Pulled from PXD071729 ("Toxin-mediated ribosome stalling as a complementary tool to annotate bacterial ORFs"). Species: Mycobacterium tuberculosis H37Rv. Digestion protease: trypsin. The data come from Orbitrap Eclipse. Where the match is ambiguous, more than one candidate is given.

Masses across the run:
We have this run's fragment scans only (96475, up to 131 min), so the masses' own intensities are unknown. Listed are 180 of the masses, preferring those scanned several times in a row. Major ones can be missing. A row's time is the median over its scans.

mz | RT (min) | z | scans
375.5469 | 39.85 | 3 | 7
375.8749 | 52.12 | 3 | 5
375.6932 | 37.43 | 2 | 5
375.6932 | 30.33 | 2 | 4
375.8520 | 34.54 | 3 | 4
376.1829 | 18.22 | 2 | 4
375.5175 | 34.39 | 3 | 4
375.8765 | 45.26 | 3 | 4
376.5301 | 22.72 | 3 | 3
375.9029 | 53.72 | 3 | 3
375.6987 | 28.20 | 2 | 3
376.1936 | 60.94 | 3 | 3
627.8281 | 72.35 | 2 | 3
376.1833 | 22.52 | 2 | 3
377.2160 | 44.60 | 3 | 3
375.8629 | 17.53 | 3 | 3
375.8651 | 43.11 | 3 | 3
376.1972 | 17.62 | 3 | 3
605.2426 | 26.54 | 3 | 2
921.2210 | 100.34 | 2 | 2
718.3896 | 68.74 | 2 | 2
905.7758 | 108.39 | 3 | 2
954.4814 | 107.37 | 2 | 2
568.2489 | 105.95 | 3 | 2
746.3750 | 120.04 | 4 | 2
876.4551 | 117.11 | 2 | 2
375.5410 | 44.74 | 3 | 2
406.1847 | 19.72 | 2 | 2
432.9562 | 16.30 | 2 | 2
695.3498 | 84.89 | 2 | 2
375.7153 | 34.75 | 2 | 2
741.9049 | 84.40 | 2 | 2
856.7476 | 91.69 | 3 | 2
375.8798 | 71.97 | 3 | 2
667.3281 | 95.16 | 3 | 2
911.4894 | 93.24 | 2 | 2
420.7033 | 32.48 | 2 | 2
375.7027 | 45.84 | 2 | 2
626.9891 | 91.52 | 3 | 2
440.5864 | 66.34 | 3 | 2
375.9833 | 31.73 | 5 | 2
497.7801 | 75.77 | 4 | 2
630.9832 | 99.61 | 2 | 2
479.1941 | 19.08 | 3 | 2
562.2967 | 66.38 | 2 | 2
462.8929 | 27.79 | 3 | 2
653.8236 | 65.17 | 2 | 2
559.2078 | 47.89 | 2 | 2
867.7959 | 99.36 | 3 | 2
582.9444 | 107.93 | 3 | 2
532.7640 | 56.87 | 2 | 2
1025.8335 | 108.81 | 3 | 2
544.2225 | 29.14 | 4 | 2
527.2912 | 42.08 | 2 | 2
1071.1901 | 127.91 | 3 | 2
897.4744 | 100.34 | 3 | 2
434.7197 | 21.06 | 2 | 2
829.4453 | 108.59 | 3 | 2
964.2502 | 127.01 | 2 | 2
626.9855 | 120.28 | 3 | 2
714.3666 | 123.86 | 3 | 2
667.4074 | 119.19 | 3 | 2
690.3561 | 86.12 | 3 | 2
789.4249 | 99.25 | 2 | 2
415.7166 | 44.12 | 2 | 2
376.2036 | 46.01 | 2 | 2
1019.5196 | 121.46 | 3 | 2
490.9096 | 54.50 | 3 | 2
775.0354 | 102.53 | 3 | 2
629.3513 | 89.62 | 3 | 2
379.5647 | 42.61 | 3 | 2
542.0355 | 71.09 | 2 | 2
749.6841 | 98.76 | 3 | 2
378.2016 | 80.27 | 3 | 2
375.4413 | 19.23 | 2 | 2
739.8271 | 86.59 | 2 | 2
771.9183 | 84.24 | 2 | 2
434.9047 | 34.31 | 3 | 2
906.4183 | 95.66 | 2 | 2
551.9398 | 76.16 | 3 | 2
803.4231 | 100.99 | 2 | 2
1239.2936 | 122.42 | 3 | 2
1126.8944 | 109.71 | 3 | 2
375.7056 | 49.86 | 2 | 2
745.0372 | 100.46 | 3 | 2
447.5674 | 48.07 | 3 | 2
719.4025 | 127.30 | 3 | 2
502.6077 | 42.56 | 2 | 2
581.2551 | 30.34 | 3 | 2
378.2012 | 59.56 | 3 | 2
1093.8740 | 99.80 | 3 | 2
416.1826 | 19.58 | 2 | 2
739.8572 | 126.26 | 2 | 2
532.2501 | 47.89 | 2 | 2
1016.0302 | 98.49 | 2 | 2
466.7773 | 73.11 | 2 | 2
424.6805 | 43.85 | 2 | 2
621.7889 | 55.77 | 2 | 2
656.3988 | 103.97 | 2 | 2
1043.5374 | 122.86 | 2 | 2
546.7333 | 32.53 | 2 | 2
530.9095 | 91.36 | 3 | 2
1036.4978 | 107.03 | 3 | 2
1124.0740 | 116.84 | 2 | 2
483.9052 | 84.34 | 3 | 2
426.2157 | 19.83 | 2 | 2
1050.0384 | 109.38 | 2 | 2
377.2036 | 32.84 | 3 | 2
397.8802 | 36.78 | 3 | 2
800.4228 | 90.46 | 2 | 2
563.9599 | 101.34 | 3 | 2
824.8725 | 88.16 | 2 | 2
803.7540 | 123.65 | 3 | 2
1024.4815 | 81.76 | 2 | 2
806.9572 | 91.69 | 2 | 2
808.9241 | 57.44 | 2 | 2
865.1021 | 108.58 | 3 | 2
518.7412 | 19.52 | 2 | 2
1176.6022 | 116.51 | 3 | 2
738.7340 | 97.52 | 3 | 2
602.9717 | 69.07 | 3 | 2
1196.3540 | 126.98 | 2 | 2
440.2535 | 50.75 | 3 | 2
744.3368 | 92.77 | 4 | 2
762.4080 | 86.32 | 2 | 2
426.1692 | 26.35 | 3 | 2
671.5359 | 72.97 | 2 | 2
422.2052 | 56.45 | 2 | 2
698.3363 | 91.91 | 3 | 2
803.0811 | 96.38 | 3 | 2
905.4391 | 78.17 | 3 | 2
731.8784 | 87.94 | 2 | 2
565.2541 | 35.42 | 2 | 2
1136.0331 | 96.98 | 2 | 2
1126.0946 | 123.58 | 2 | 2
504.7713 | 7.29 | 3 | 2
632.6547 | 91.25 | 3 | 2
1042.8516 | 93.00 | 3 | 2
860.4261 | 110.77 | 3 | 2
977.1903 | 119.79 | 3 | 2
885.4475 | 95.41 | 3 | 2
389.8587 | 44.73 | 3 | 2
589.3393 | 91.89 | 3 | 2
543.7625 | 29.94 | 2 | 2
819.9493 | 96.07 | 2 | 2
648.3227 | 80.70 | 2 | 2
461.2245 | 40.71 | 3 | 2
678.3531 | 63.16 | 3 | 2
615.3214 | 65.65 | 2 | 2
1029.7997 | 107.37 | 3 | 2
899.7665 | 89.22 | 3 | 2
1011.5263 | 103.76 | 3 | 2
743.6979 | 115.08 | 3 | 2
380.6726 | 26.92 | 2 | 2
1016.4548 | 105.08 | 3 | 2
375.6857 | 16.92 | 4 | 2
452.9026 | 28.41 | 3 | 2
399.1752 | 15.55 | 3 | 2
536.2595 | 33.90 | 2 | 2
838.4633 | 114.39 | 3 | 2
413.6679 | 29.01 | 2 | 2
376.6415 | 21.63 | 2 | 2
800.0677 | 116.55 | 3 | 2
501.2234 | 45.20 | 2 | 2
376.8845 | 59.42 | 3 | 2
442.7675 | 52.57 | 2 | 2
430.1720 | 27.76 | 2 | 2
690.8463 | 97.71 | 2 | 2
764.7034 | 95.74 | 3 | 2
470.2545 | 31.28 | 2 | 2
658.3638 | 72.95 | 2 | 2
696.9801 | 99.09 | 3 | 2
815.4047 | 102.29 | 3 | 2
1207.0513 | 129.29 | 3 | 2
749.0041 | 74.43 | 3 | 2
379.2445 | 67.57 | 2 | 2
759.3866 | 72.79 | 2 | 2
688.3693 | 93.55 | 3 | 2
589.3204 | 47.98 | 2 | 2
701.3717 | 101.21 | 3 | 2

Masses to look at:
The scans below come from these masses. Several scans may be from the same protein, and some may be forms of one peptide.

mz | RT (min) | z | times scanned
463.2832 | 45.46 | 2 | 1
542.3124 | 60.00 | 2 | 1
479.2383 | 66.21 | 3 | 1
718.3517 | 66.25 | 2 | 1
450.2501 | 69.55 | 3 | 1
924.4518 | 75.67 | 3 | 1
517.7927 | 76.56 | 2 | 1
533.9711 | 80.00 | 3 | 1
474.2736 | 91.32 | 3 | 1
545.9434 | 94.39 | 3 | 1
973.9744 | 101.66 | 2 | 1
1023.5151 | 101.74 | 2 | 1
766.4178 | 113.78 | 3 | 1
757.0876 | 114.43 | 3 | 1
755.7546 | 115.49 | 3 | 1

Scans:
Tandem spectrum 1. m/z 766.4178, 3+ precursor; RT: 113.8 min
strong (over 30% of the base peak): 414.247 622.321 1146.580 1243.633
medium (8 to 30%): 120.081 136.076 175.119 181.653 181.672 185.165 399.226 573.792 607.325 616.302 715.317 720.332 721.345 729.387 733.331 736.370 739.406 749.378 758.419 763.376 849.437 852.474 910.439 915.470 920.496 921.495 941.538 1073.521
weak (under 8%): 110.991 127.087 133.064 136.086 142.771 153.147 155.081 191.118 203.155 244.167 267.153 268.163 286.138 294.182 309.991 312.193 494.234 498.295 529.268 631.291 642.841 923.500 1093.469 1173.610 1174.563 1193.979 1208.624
Top hit: VIDAVATSLALPPEALELTW[+31.9898]R
Reliability: 85%
Lower-ranked matches: other (confidence 15%)
Protein: Methyl-branched alkylpyrone synthesis polyketide synthase-like Pks11 (pks11, P9WPF3)
Annotated peaks: y1 175.12, y3 494.23, y4 607.33, y5 736.37, y6 849.44, y7 920.50, y9 1146.58, y9++ 573.79, y10 1243.63, y10++ 622.32, b4 399.23, b5 498.30, b10 941.54, b8-H2O 739.41, b9-H2O 852.47, a2 185.17, y7 13C 921.50

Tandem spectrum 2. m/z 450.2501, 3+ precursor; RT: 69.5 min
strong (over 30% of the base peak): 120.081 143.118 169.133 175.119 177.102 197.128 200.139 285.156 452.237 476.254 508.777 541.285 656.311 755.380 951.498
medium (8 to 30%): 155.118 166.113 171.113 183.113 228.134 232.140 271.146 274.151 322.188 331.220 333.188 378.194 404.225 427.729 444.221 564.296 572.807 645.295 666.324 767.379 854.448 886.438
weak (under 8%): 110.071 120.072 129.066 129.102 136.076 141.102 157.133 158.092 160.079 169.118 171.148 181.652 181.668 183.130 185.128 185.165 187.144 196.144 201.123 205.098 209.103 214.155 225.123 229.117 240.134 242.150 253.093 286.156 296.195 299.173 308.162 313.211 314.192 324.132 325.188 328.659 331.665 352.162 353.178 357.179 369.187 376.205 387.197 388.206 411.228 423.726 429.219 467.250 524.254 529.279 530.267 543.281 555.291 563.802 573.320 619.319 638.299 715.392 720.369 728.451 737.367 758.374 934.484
Top hit: GINIPVVDHATGR
Reliability: 99%
Protein: Carbamoyl phosphate synthase small chain (carA, P9WPK5)
Annotated peaks: y1 175.12, y2 232.14, y3 333.19, y4 404.23, y5 541.29, y5++ 271.15, y6 656.31, y6++ 328.66, y7 755.38, y7++ 378.19, y8 854.45, y8++ 427.73, y9 951.50, y9++ 476.25, b2 171.11, b3 285.16, b10++ 508.78, y1-NH3 158.09, y4-NH3 387.20, y5-NH3 524.25, y6-H2O 638.30, y7-H2O 737.37, y7-H2O++ 369.19, y9-H2O++ 467.25, a2 143.12, internal PV-CO 169.13, internal PV 197.13, internal IN-CO 200.14, internal HA 209.10, internal IN 228.13, internal DH 253.09, internal PVV 296.20, internal DHA 324.13, internal NIP 325.19, internal VDH 352.16, internal PVVDHA 619.32, imm(H) 110.07

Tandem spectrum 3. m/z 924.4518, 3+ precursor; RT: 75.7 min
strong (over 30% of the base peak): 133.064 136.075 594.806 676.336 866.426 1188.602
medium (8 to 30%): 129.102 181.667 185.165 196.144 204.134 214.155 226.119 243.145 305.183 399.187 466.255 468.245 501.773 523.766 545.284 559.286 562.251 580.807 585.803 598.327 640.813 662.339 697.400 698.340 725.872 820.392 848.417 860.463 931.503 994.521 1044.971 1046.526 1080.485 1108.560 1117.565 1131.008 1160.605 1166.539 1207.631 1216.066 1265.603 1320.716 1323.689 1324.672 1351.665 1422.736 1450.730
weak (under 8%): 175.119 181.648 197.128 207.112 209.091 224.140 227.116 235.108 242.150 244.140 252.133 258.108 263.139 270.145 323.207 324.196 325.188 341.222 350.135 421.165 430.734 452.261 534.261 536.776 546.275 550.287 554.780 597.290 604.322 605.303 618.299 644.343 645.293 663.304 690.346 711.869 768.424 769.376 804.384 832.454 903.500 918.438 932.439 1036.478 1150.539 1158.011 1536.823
Top hit: QIVVATAPQIGNTGWNGEDSESRGER
Reliability: 90%
Protein: Carbamoyl phosphate synthase small chain (carA, P9WPK5)
Annotated peaks: y1 175.12, y5 604.32, y7 820.39, y19++ 1044.97, y20++ 1080.49, y21++ 1131.01, y22++ 1166.54, y23++ 1216.07, y24++ 1265.60, b2 242.15, b3 341.22, b15 1536.82, y22-NH3++ 1158.01, b2-H2O 224.14, b3-H2O 323.21, b3-NH3 324.20, a2 214.16, p-H2O+++ 918.44
Likely also present: SRKPEVYADAAYVIVNKPATEYTGK/3 at m/z 924.15, with y2 204.13, b2 244.14, y3 305.18, y4 468.25, y5 597.29, b6 697.40, y6 698.34, y7 769.38, b7 860.46, y8 866.43, b8 931.50, y9 994.52, b9 1046.53, y10 1108.56, b10 1117.57, b11 1188.60, y11 1207.63, y12 1320.72, b12 1351.67, b13 1450.73

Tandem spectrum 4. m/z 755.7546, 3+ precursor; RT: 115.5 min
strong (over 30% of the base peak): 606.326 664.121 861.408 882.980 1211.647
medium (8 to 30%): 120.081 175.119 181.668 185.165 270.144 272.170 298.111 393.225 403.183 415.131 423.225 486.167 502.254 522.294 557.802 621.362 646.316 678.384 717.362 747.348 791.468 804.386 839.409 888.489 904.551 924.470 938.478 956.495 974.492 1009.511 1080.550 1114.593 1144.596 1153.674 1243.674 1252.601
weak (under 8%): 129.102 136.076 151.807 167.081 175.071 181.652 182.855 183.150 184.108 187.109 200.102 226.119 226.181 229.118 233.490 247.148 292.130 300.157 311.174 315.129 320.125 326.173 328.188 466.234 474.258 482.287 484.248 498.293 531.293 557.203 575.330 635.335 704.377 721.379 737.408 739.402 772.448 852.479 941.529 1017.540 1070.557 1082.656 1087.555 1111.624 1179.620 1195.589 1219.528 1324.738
Compared with scan 1, this peptide measures about 31.99 Da lighter. The peaks in common include that scan's b5, b10 and y1. Moved by the same mass, divided by the ion's charge: scan 1's y4 to 575.33, y5 to 704.38, y7 to 888.49, y9 to 1114.59, y9++ to 557.80.
Top hit: VIDAVATSLALPPEALELTWR
Reliability: 99%
Protein: Methyl-branched alkylpyrone synthesis polyketide synthase-like Pks11 (pks11, P9WPF3)
Annotated peaks: y1 175.12, y4 575.33, y5 704.38, y7 888.49, y8 1017.54, y9 1114.59, y9++ 557.80, y10 1211.65, y10++ 606.33, y11 1324.74, b3 328.19, b5 498.29, b10 941.53, b8-H2O 739.40, b9-H2O 852.48, a2 185.17, internal IDA 300.16
Likely also present: SSIDVPPDLVVGLLGSADENLR/3 at m/z 756.07, with b2 175.07, b4 403.18, b5 502.25, y4 531.29, y5 646.32, y7 804.39, y8 861.41, b9 924.47, y9 974.49, y11 1144.60, y12 1243.67

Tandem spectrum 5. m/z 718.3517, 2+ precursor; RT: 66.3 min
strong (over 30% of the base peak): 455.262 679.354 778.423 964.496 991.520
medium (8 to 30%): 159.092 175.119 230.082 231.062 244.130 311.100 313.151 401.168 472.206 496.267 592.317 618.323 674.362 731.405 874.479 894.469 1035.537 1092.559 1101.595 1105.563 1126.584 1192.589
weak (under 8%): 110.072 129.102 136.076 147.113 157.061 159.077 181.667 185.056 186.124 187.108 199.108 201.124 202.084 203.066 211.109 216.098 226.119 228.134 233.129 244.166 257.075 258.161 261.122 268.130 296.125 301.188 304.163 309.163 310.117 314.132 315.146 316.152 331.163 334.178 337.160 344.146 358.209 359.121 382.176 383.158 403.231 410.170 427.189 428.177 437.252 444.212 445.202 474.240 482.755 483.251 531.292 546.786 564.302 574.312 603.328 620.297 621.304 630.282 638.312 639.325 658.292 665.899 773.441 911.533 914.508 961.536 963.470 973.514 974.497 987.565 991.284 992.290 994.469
Top hit: DDIGAWVSHPGGPK
Reliability: 99%
Protein: Methyl-branched alkylpyrone synthesis polyketide synthase-like Pks11 (pks11, P9WPF3)
Annotated peaks: y1 147.11, y2 244.17, y3 301.19, y4 358.21, y5 455.26, y6 592.32, y7 679.35, y8 778.42, y9 964.50, y9++ 482.76, y10 1035.54, y11 1092.56, y11++ 546.79, y12++ 603.33, b2 231.06, b3 344.15, b4 401.17, b5 472.21, y1-H2O 129.10, y9-NH3++ 474.24, b4-H2O 383.16, a2 203.07, a3 316.15, a5 444.21, internal VS 187.11, internal GAW 315.15, imm(H) 110.07, imm(W) 159.09
Likely also present: SGVSNPYLSQVER/2 at m/z 718.36, with y1 175.12, b3 244.13, y2 304.16, b4 331.16, y3 403.23, b5 445.20, y4 531.29, y5 618.32, y6 731.41, y7 894.47, y8 991.52, y9 1105.56

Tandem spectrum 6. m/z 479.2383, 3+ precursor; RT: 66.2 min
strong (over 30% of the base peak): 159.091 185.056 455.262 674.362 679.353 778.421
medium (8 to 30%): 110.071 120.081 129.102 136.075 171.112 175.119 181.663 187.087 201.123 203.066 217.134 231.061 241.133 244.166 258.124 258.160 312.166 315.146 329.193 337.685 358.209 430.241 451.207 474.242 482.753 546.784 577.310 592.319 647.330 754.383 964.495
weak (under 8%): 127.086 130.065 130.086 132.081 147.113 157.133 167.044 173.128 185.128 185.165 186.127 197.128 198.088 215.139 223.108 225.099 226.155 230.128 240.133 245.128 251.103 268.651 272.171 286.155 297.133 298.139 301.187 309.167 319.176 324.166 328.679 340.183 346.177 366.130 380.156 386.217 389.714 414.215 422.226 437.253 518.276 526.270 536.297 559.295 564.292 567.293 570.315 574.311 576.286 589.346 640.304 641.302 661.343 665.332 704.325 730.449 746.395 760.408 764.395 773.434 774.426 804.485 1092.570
Same neutral mass as scan 5, in a different charge state and at about the same time. Recurring here: that scan's y4, y5, y6, y7, y8, y9, y9++ and y11++.
Top hit: DDIGAWVSHPGGPK
Reliability: 99%
Protein: Methyl-branched alkylpyrone synthesis polyketide synthase-like Pks11 (pks11, P9WPF3)
Annotated peaks: y1 147.11, y2 244.17, y3 301.19, y4 358.21, y5 455.26, y6 592.32, y7 679.35, y7++ 340.18, y8 778.42, y8++ 389.71, y9 964.50, y9++ 482.75, y10++ 518.28, y11++ 546.78, b2 231.06, y1-H2O 129.10, y1-NH3 130.09, y2-H2O 226.16, y7-H2O 661.34, y8-H2O 760.41, y9-NH3++ 474.24, a2 203.07, internal IG 171.11, internal SH 225.10, internal AW-CO 230.13, internal AW 258.12, internal WV-CO 258.16, internal WV 286.16, internal GAW 315.15, internal VSH 324.17, internal GAWV 414.22, imm(H) 110.07, imm(W) 159.09
Likely also present: AAGHNITVPFTPGR/3 at m/z 479.92, with y1 175.12, y3 329.19, y4 430.24, b5 451.21, b6 564.29, y5 577.31, y6 674.36, y7 773.43

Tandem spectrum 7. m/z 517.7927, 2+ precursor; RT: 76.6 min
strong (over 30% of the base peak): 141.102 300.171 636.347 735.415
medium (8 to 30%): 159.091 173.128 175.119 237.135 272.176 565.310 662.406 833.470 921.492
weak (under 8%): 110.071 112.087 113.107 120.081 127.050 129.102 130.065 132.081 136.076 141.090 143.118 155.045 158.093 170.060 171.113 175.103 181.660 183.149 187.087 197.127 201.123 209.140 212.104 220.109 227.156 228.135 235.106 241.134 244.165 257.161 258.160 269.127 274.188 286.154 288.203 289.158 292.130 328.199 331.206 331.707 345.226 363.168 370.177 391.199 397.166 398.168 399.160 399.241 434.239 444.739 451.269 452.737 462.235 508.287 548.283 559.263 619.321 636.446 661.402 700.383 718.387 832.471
Top hit: IWVAGYAVR
Reliability: 99%
Protein: Carbamoyl phosphate synthase small chain (carA, P9WPK5)
Annotated peaks: y1 175.12, y2 274.19, y3 345.23, y4 508.29, y5 565.31, y6 636.35, y7 735.42, y8 921.49, b2 300.17, b3 399.24, y1-NH3 158.09, y2-NH3 257.16, y3-NH3 328.20, y5-NH3 548.28, y6-NH3 619.32, y7-NH3 718.39, y8-NH3++ 452.74, a2 272.18, internal VA-CO 143.12, internal VA 171.11, internal VAG 228.14, internal YA 235.11, internal WV-CO 258.16, internal WV 286.15, internal AGY 292.13, internal AGYA 363.17, internal VAGY 391.20, imm(R-NH3) 112.09, imm(Y) 136.08, imm(W) 159.09

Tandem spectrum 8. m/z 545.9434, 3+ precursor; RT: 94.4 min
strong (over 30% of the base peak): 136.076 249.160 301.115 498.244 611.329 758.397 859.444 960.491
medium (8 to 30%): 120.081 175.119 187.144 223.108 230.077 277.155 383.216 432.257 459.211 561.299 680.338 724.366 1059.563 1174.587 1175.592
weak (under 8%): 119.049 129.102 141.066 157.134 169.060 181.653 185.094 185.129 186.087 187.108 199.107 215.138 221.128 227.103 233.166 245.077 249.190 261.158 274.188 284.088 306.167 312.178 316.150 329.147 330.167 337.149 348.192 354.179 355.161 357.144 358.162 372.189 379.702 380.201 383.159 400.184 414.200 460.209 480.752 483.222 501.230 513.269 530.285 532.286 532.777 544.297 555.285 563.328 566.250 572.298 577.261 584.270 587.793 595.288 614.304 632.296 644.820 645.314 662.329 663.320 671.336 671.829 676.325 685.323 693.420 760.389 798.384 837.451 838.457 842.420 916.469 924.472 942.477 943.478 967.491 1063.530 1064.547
Top hit: YLANDVTTFLDAHR
Reliability: 99%
Protein: Methyl-branched alkylpyrone synthesis polyketide synthase-like Pks11 (pks11, P9WPF3)
Annotated peaks: y1 175.12, y2 312.18, y3 383.22, y4 498.24, y5 611.33, y5++ 306.17, y6 758.40, y6++ 379.70, y7 859.44, y8 960.49, y8++ 480.75, y9 1059.56, y9++ 530.29, y10 1174.59, y10++ 587.79, y11++ 644.82, y12++ 680.34, b2 277.16, b3 348.19, b5 577.26, b6 676.33, y7-NH3 842.42, y8-H2O 942.48, y12-H2O++ 671.34, y12-NH3++ 671.83, a2 249.16, internal LA-CO 157.13, internal LA 185.13, internal AN 186.09, internal ND 230.08, internal FL-CO 233.17, internal FL 261.16, internal AND 301.12, internal DVT 316.15, internal NDV 329.15, internal ANDV 400.18, internal LAND 414.20, imm(F) 120.08, imm(Y) 136.08, y8-H2O 13C 943.48, y10 13C 1175.59
Likely also present: TIDEIPELYESAVR/3 at m/z 545.61, with b2 215.14, y2 274.19, b3 330.17, y4 432.26, b4 459.21, y5 561.30, b5 572.30, y6 724.37, b7 798.38, y7 837.45

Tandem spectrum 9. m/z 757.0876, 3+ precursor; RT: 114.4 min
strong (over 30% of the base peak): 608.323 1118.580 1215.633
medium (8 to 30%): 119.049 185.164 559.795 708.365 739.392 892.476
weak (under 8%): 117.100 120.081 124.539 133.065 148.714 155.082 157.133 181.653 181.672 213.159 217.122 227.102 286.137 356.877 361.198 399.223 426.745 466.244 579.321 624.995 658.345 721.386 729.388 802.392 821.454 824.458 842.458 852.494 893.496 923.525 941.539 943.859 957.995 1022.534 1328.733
Relative to scan 4, the neutral mass is about 4.00 Da heavier. Shared peaks include scan 4's b10. Shifted by that mass, divided by the ion's charge: that scan's y4 to 579.32, y5 to 708.37, y7 to 892.48, y9 to 1118.58, y9++ to 559.80.
Top hit: VIDAVATSLALPPEALELTW[+3.9949]R
Reliability: 60%
Lower-ranked matches: other (confidence 40%)
Protein: Methyl-branched alkylpyrone synthesis polyketide synthase-like Pks11 (pks11, P9WPF3), if the peptide is right
Annotated peaks: y3 466.24, y4 579.32, y5 708.37, y6 821.45, y7 892.48, y9 1118.58, y9++ 559.80, y10 1215.63, y10++ 608.32, y11 1328.73, b2 213.16, b4 399.22, b10 941.54, y15-NH3++ 842.46, b8-H2O 739.39, b9-H2O 852.49, b10-H2O 923.53, a2 185.16, internal PE 227.10, internal DAV 286.14

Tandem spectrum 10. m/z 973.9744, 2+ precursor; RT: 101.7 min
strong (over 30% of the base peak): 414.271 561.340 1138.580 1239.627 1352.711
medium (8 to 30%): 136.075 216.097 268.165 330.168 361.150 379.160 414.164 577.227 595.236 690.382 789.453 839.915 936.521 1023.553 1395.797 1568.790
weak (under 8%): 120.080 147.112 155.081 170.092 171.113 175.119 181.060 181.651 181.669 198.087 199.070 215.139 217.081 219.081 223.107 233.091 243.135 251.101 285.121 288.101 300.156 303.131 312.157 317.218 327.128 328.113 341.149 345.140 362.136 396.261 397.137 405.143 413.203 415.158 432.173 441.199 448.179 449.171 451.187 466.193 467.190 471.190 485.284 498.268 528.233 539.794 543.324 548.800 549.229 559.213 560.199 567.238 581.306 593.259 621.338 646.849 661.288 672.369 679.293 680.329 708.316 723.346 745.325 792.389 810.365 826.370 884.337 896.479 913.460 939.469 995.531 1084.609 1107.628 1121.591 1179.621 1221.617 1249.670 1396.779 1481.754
Top hit: YSQSEITDSFVEFPGLK
Reliability: 99%
Protein: Methyl-branched alkylpyrone synthesis polyketide synthase-like Pks11 (pks11, P9WPF3)
Annotated peaks: y1 147.11, y3 317.22, y4 414.27, y5 561.34, y6 690.38, y7 789.45, y8 936.52, y9 1023.55, y10 1138.58, y11 1239.63, y12 1352.71, y13 1481.75, y14 1568.79, b2 251.10, b3 379.16, b4 466.19, b5 595.24, b6 708.32, y4-H2O 396.26, y6-H2O 672.37, y11-H2O 1221.62, y15-H2O++ 839.92, b2-H2O 233.09, b3-H2O 361.15, b3-NH3 362.14, b4-H2O 448.18, b4-NH3 449.17, b5-H2O 577.23, a2 223.11, a5 567.24, a6 680.33, internal PG 155.08, internal GL 171.11, internal SQ-H2O 198.09, internal SE-H2O 199.07, internal IT 215.14, internal SQ 216.10, internal SE 217.08, internal EI 243.14, internal PGL 268.17, internal SQS-H2O 285.12, internal SQS 303.13, internal SEI-H2O 312.16, internal QSE-H2O 327.13, internal SEI 330.17, internal QSE 345.14, internal SQSE 432.17, imm(F) 120.08, imm(Y) 136.08

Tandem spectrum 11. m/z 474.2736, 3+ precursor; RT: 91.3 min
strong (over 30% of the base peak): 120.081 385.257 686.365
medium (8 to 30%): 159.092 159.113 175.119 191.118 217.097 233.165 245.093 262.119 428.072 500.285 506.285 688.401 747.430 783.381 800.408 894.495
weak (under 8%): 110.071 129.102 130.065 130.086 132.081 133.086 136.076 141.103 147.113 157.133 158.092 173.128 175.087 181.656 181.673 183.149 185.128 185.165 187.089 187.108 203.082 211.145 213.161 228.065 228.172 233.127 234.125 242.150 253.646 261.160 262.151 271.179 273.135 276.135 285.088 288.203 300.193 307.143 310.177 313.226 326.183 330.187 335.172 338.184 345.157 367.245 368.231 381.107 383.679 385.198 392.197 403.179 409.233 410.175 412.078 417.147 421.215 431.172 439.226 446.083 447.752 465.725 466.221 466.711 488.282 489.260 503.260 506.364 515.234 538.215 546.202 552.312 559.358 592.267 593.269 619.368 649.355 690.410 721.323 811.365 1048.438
Top hit: SVIAGVFGALPPHR
Reliability: 99%
Protein: Methyl-branched alkylpyrone synthesis polyketide synthase-like Pks11 (pks11, P9WPF3)
Annotated peaks: y1 175.12, y3 409.23, y4 506.29, y4++ 253.65, y5 619.37, y6 690.41, y7 747.43, y8 894.50, y8++ 447.75, b2 187.11, b3 300.19, y1-NH3 158.09, y4-NH3 489.26, a2 159.11, internal IAG 242.15, internal FGA 276.14, imm(H) 110.07, imm(F) 120.08
Likely also present: FNWDPLR/2 at m/z 474.24, with b2 262.12, y2 288.20, y3 385.26, y4 500.29, y5 686.37, y6 800.41

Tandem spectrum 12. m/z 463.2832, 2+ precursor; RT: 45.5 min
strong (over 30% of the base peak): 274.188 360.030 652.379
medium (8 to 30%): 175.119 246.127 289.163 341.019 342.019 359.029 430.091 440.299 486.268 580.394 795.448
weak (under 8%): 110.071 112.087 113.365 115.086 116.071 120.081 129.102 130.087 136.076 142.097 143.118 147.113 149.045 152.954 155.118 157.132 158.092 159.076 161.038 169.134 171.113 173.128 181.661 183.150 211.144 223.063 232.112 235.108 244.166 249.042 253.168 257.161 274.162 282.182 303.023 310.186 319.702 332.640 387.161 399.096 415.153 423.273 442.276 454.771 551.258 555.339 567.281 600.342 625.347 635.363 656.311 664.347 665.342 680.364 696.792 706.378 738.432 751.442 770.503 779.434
Top hit: LGLRPDVR
Reliability: 90%
Protein: Methyl-branched alkylpyrone synthesis polyketide synthase-like Pks11 (pks11, P9WPF3)
Annotated peaks: y1 175.12, y2 274.19, y4 486.27, b2 171.11, b4 440.30, b6 652.38, b7 751.44, y1-NH3 158.09, y2-NH3 257.16, y5-NH3 625.35, y6-NH3 738.43, y7-NH3 795.45, b4-NH3 423.27, a2 143.12, p-NH3++ 454.77, imm(R-NH3) 112.09

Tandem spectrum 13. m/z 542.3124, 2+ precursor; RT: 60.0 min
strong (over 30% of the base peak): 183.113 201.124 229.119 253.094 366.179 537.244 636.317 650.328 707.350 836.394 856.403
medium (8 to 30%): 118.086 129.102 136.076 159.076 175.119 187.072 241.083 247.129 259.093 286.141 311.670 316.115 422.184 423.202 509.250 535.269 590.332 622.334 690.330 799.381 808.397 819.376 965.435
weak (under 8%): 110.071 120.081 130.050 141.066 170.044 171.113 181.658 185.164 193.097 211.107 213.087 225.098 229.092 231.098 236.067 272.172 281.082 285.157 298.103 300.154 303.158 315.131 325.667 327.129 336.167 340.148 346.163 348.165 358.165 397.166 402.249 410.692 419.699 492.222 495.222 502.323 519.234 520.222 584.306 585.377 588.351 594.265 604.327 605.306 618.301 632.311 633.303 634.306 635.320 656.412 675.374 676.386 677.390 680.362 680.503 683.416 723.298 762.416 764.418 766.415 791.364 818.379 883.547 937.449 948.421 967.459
Top hit: ADQLAPVITR
Reliability: 90%
Protein: Putative asparagine synthetase [glutamine-hydrolyzing] (asnB, P9WN33)
Annotated peaks: y1 175.12, y5 585.38, y6 656.41, b2 187.07, b3 315.13, b3-NH3 298.10, a2 159.08
Likely also present: DHIGNIGEEV/2 at m/z 541.76, with y1 118.09, y2 247.13, b2 253.09, b3 366.18, b4 423.20, b5 537.24, b6 650.33, b7 707.35, b8 836.39, b9 965.44

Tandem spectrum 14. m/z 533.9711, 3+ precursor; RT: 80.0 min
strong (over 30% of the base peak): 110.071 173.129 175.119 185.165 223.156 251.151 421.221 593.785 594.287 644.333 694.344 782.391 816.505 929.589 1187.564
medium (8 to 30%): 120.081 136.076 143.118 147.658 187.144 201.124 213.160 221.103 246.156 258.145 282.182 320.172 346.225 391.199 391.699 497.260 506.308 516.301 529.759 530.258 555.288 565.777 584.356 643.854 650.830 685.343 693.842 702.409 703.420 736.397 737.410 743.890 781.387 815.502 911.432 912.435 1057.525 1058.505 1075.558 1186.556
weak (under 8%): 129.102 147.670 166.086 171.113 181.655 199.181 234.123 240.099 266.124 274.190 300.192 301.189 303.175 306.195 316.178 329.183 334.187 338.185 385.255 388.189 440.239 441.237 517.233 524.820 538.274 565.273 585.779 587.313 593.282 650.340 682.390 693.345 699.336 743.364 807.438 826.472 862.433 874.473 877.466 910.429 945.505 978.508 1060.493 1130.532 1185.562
Top hit: LSIIDIAHSHQPLR
Reliability: 90%
Protein: Putative asparagine synthetase [glutamine-hydrolyzing] (asnB, P9WN33)
Annotated peaks: y1 175.12, y3 385.26, y6 737.41, y7 874.47, y8 945.51, y10++ 587.31, y11++ 643.85, b2 201.12, a2 173.13, imm(H) 110.07
Likely also present: IVSIGAFEHFGHQR/3 at m/z 533.28, with b2 213.16, b3 300.19, y3 440.24, y4 497.26, y5 644.33, y6 781.39, y7 910.43, y10 1185.56

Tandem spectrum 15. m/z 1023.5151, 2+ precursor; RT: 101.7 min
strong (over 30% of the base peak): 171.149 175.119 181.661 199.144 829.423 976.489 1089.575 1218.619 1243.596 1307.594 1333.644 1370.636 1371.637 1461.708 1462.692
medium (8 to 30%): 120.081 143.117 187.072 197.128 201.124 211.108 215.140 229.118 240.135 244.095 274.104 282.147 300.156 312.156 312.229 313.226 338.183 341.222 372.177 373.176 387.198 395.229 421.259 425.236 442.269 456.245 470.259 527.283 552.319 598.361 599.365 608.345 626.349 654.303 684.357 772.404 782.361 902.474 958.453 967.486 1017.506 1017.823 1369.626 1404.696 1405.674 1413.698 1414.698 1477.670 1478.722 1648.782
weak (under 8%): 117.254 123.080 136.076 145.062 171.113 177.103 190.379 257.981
Top hit: VVLSGEGADELFGGYTIYR
Reliability: 99%
Protein: Putative asparagine synthetase [glutamine-hydrolyzing] (asnB, P9WN33)
Annotated peaks: y1 175.12, y2 338.18, y4 552.32, y6 772.40, y7 829.42, y8 976.49, y9 1089.58, y10 1218.62, y11 1333.64, y12 1404.70, y13 1461.71, b2 199.14, b3 312.23, a2 171.15, internal GEG 244.10, internal SGE 274.10, imm(F) 120.08, imm(Y) 136.08

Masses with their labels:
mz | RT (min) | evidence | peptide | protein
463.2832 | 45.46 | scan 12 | LGLRPDVR | pks11
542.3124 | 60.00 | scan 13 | ADQLAPVITR | asnB
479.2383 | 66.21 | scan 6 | DDIGAWVSHPGGPK | pks11
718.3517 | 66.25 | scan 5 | DDIGAWVSHPGGPK | pks11
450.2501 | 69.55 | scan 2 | GINIPVVDHATGR | carA
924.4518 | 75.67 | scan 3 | QIVVATAPQIGNTGWNGEDSESRGER | carA
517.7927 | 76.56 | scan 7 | IWVAGYAVR | carA
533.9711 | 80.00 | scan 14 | LSIIDIAHSHQPLR | asnB
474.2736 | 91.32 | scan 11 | SVIAGVFGALPPHR | pks11
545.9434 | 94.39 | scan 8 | YLANDVTTFLDAHR | pks11
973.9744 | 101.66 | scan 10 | YSQSEITDSFVEFPGLK | pks11
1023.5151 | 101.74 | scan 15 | VVLSGEGADELFGGYTIYR | asnB
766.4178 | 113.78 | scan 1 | VIDAVATSLALPPEALELTW[+31.9898]R | pks11
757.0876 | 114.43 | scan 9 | VIDAVATSLALPPEALELTW[+3.9949]R (uncertain) | pks11, if the peptide is right
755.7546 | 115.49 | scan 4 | VIDAVATSLALPPEALELTWR | pks11

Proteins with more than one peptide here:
- Scans 1, 4, 5, 6, 8, 10, 11 and 12: 6 peptides of Methyl-branched alkylpyrone synthesis polyketide synthase-like Pks11 (pks11, P9WPF3). These scans cover residues 2-32, 122-129, 252-265 and 269-303 of its 353 residues. Scan 9 may belong here too.
- Scans 2, 3 and 7: 3 peptides of Carbamoyl phosphate synthase small chain (carA, P9WPK5). These scans cover residues 50-84 and 283-295 of its 376 residues.
- Scans 13, 14 and 15: 3 peptides of Putative asparagine synthetase [glutamine-hydrolyzing] (asnB, P9WN33). These scans cover residues 61-74, 230-239 and 379-397 of its 652 residues.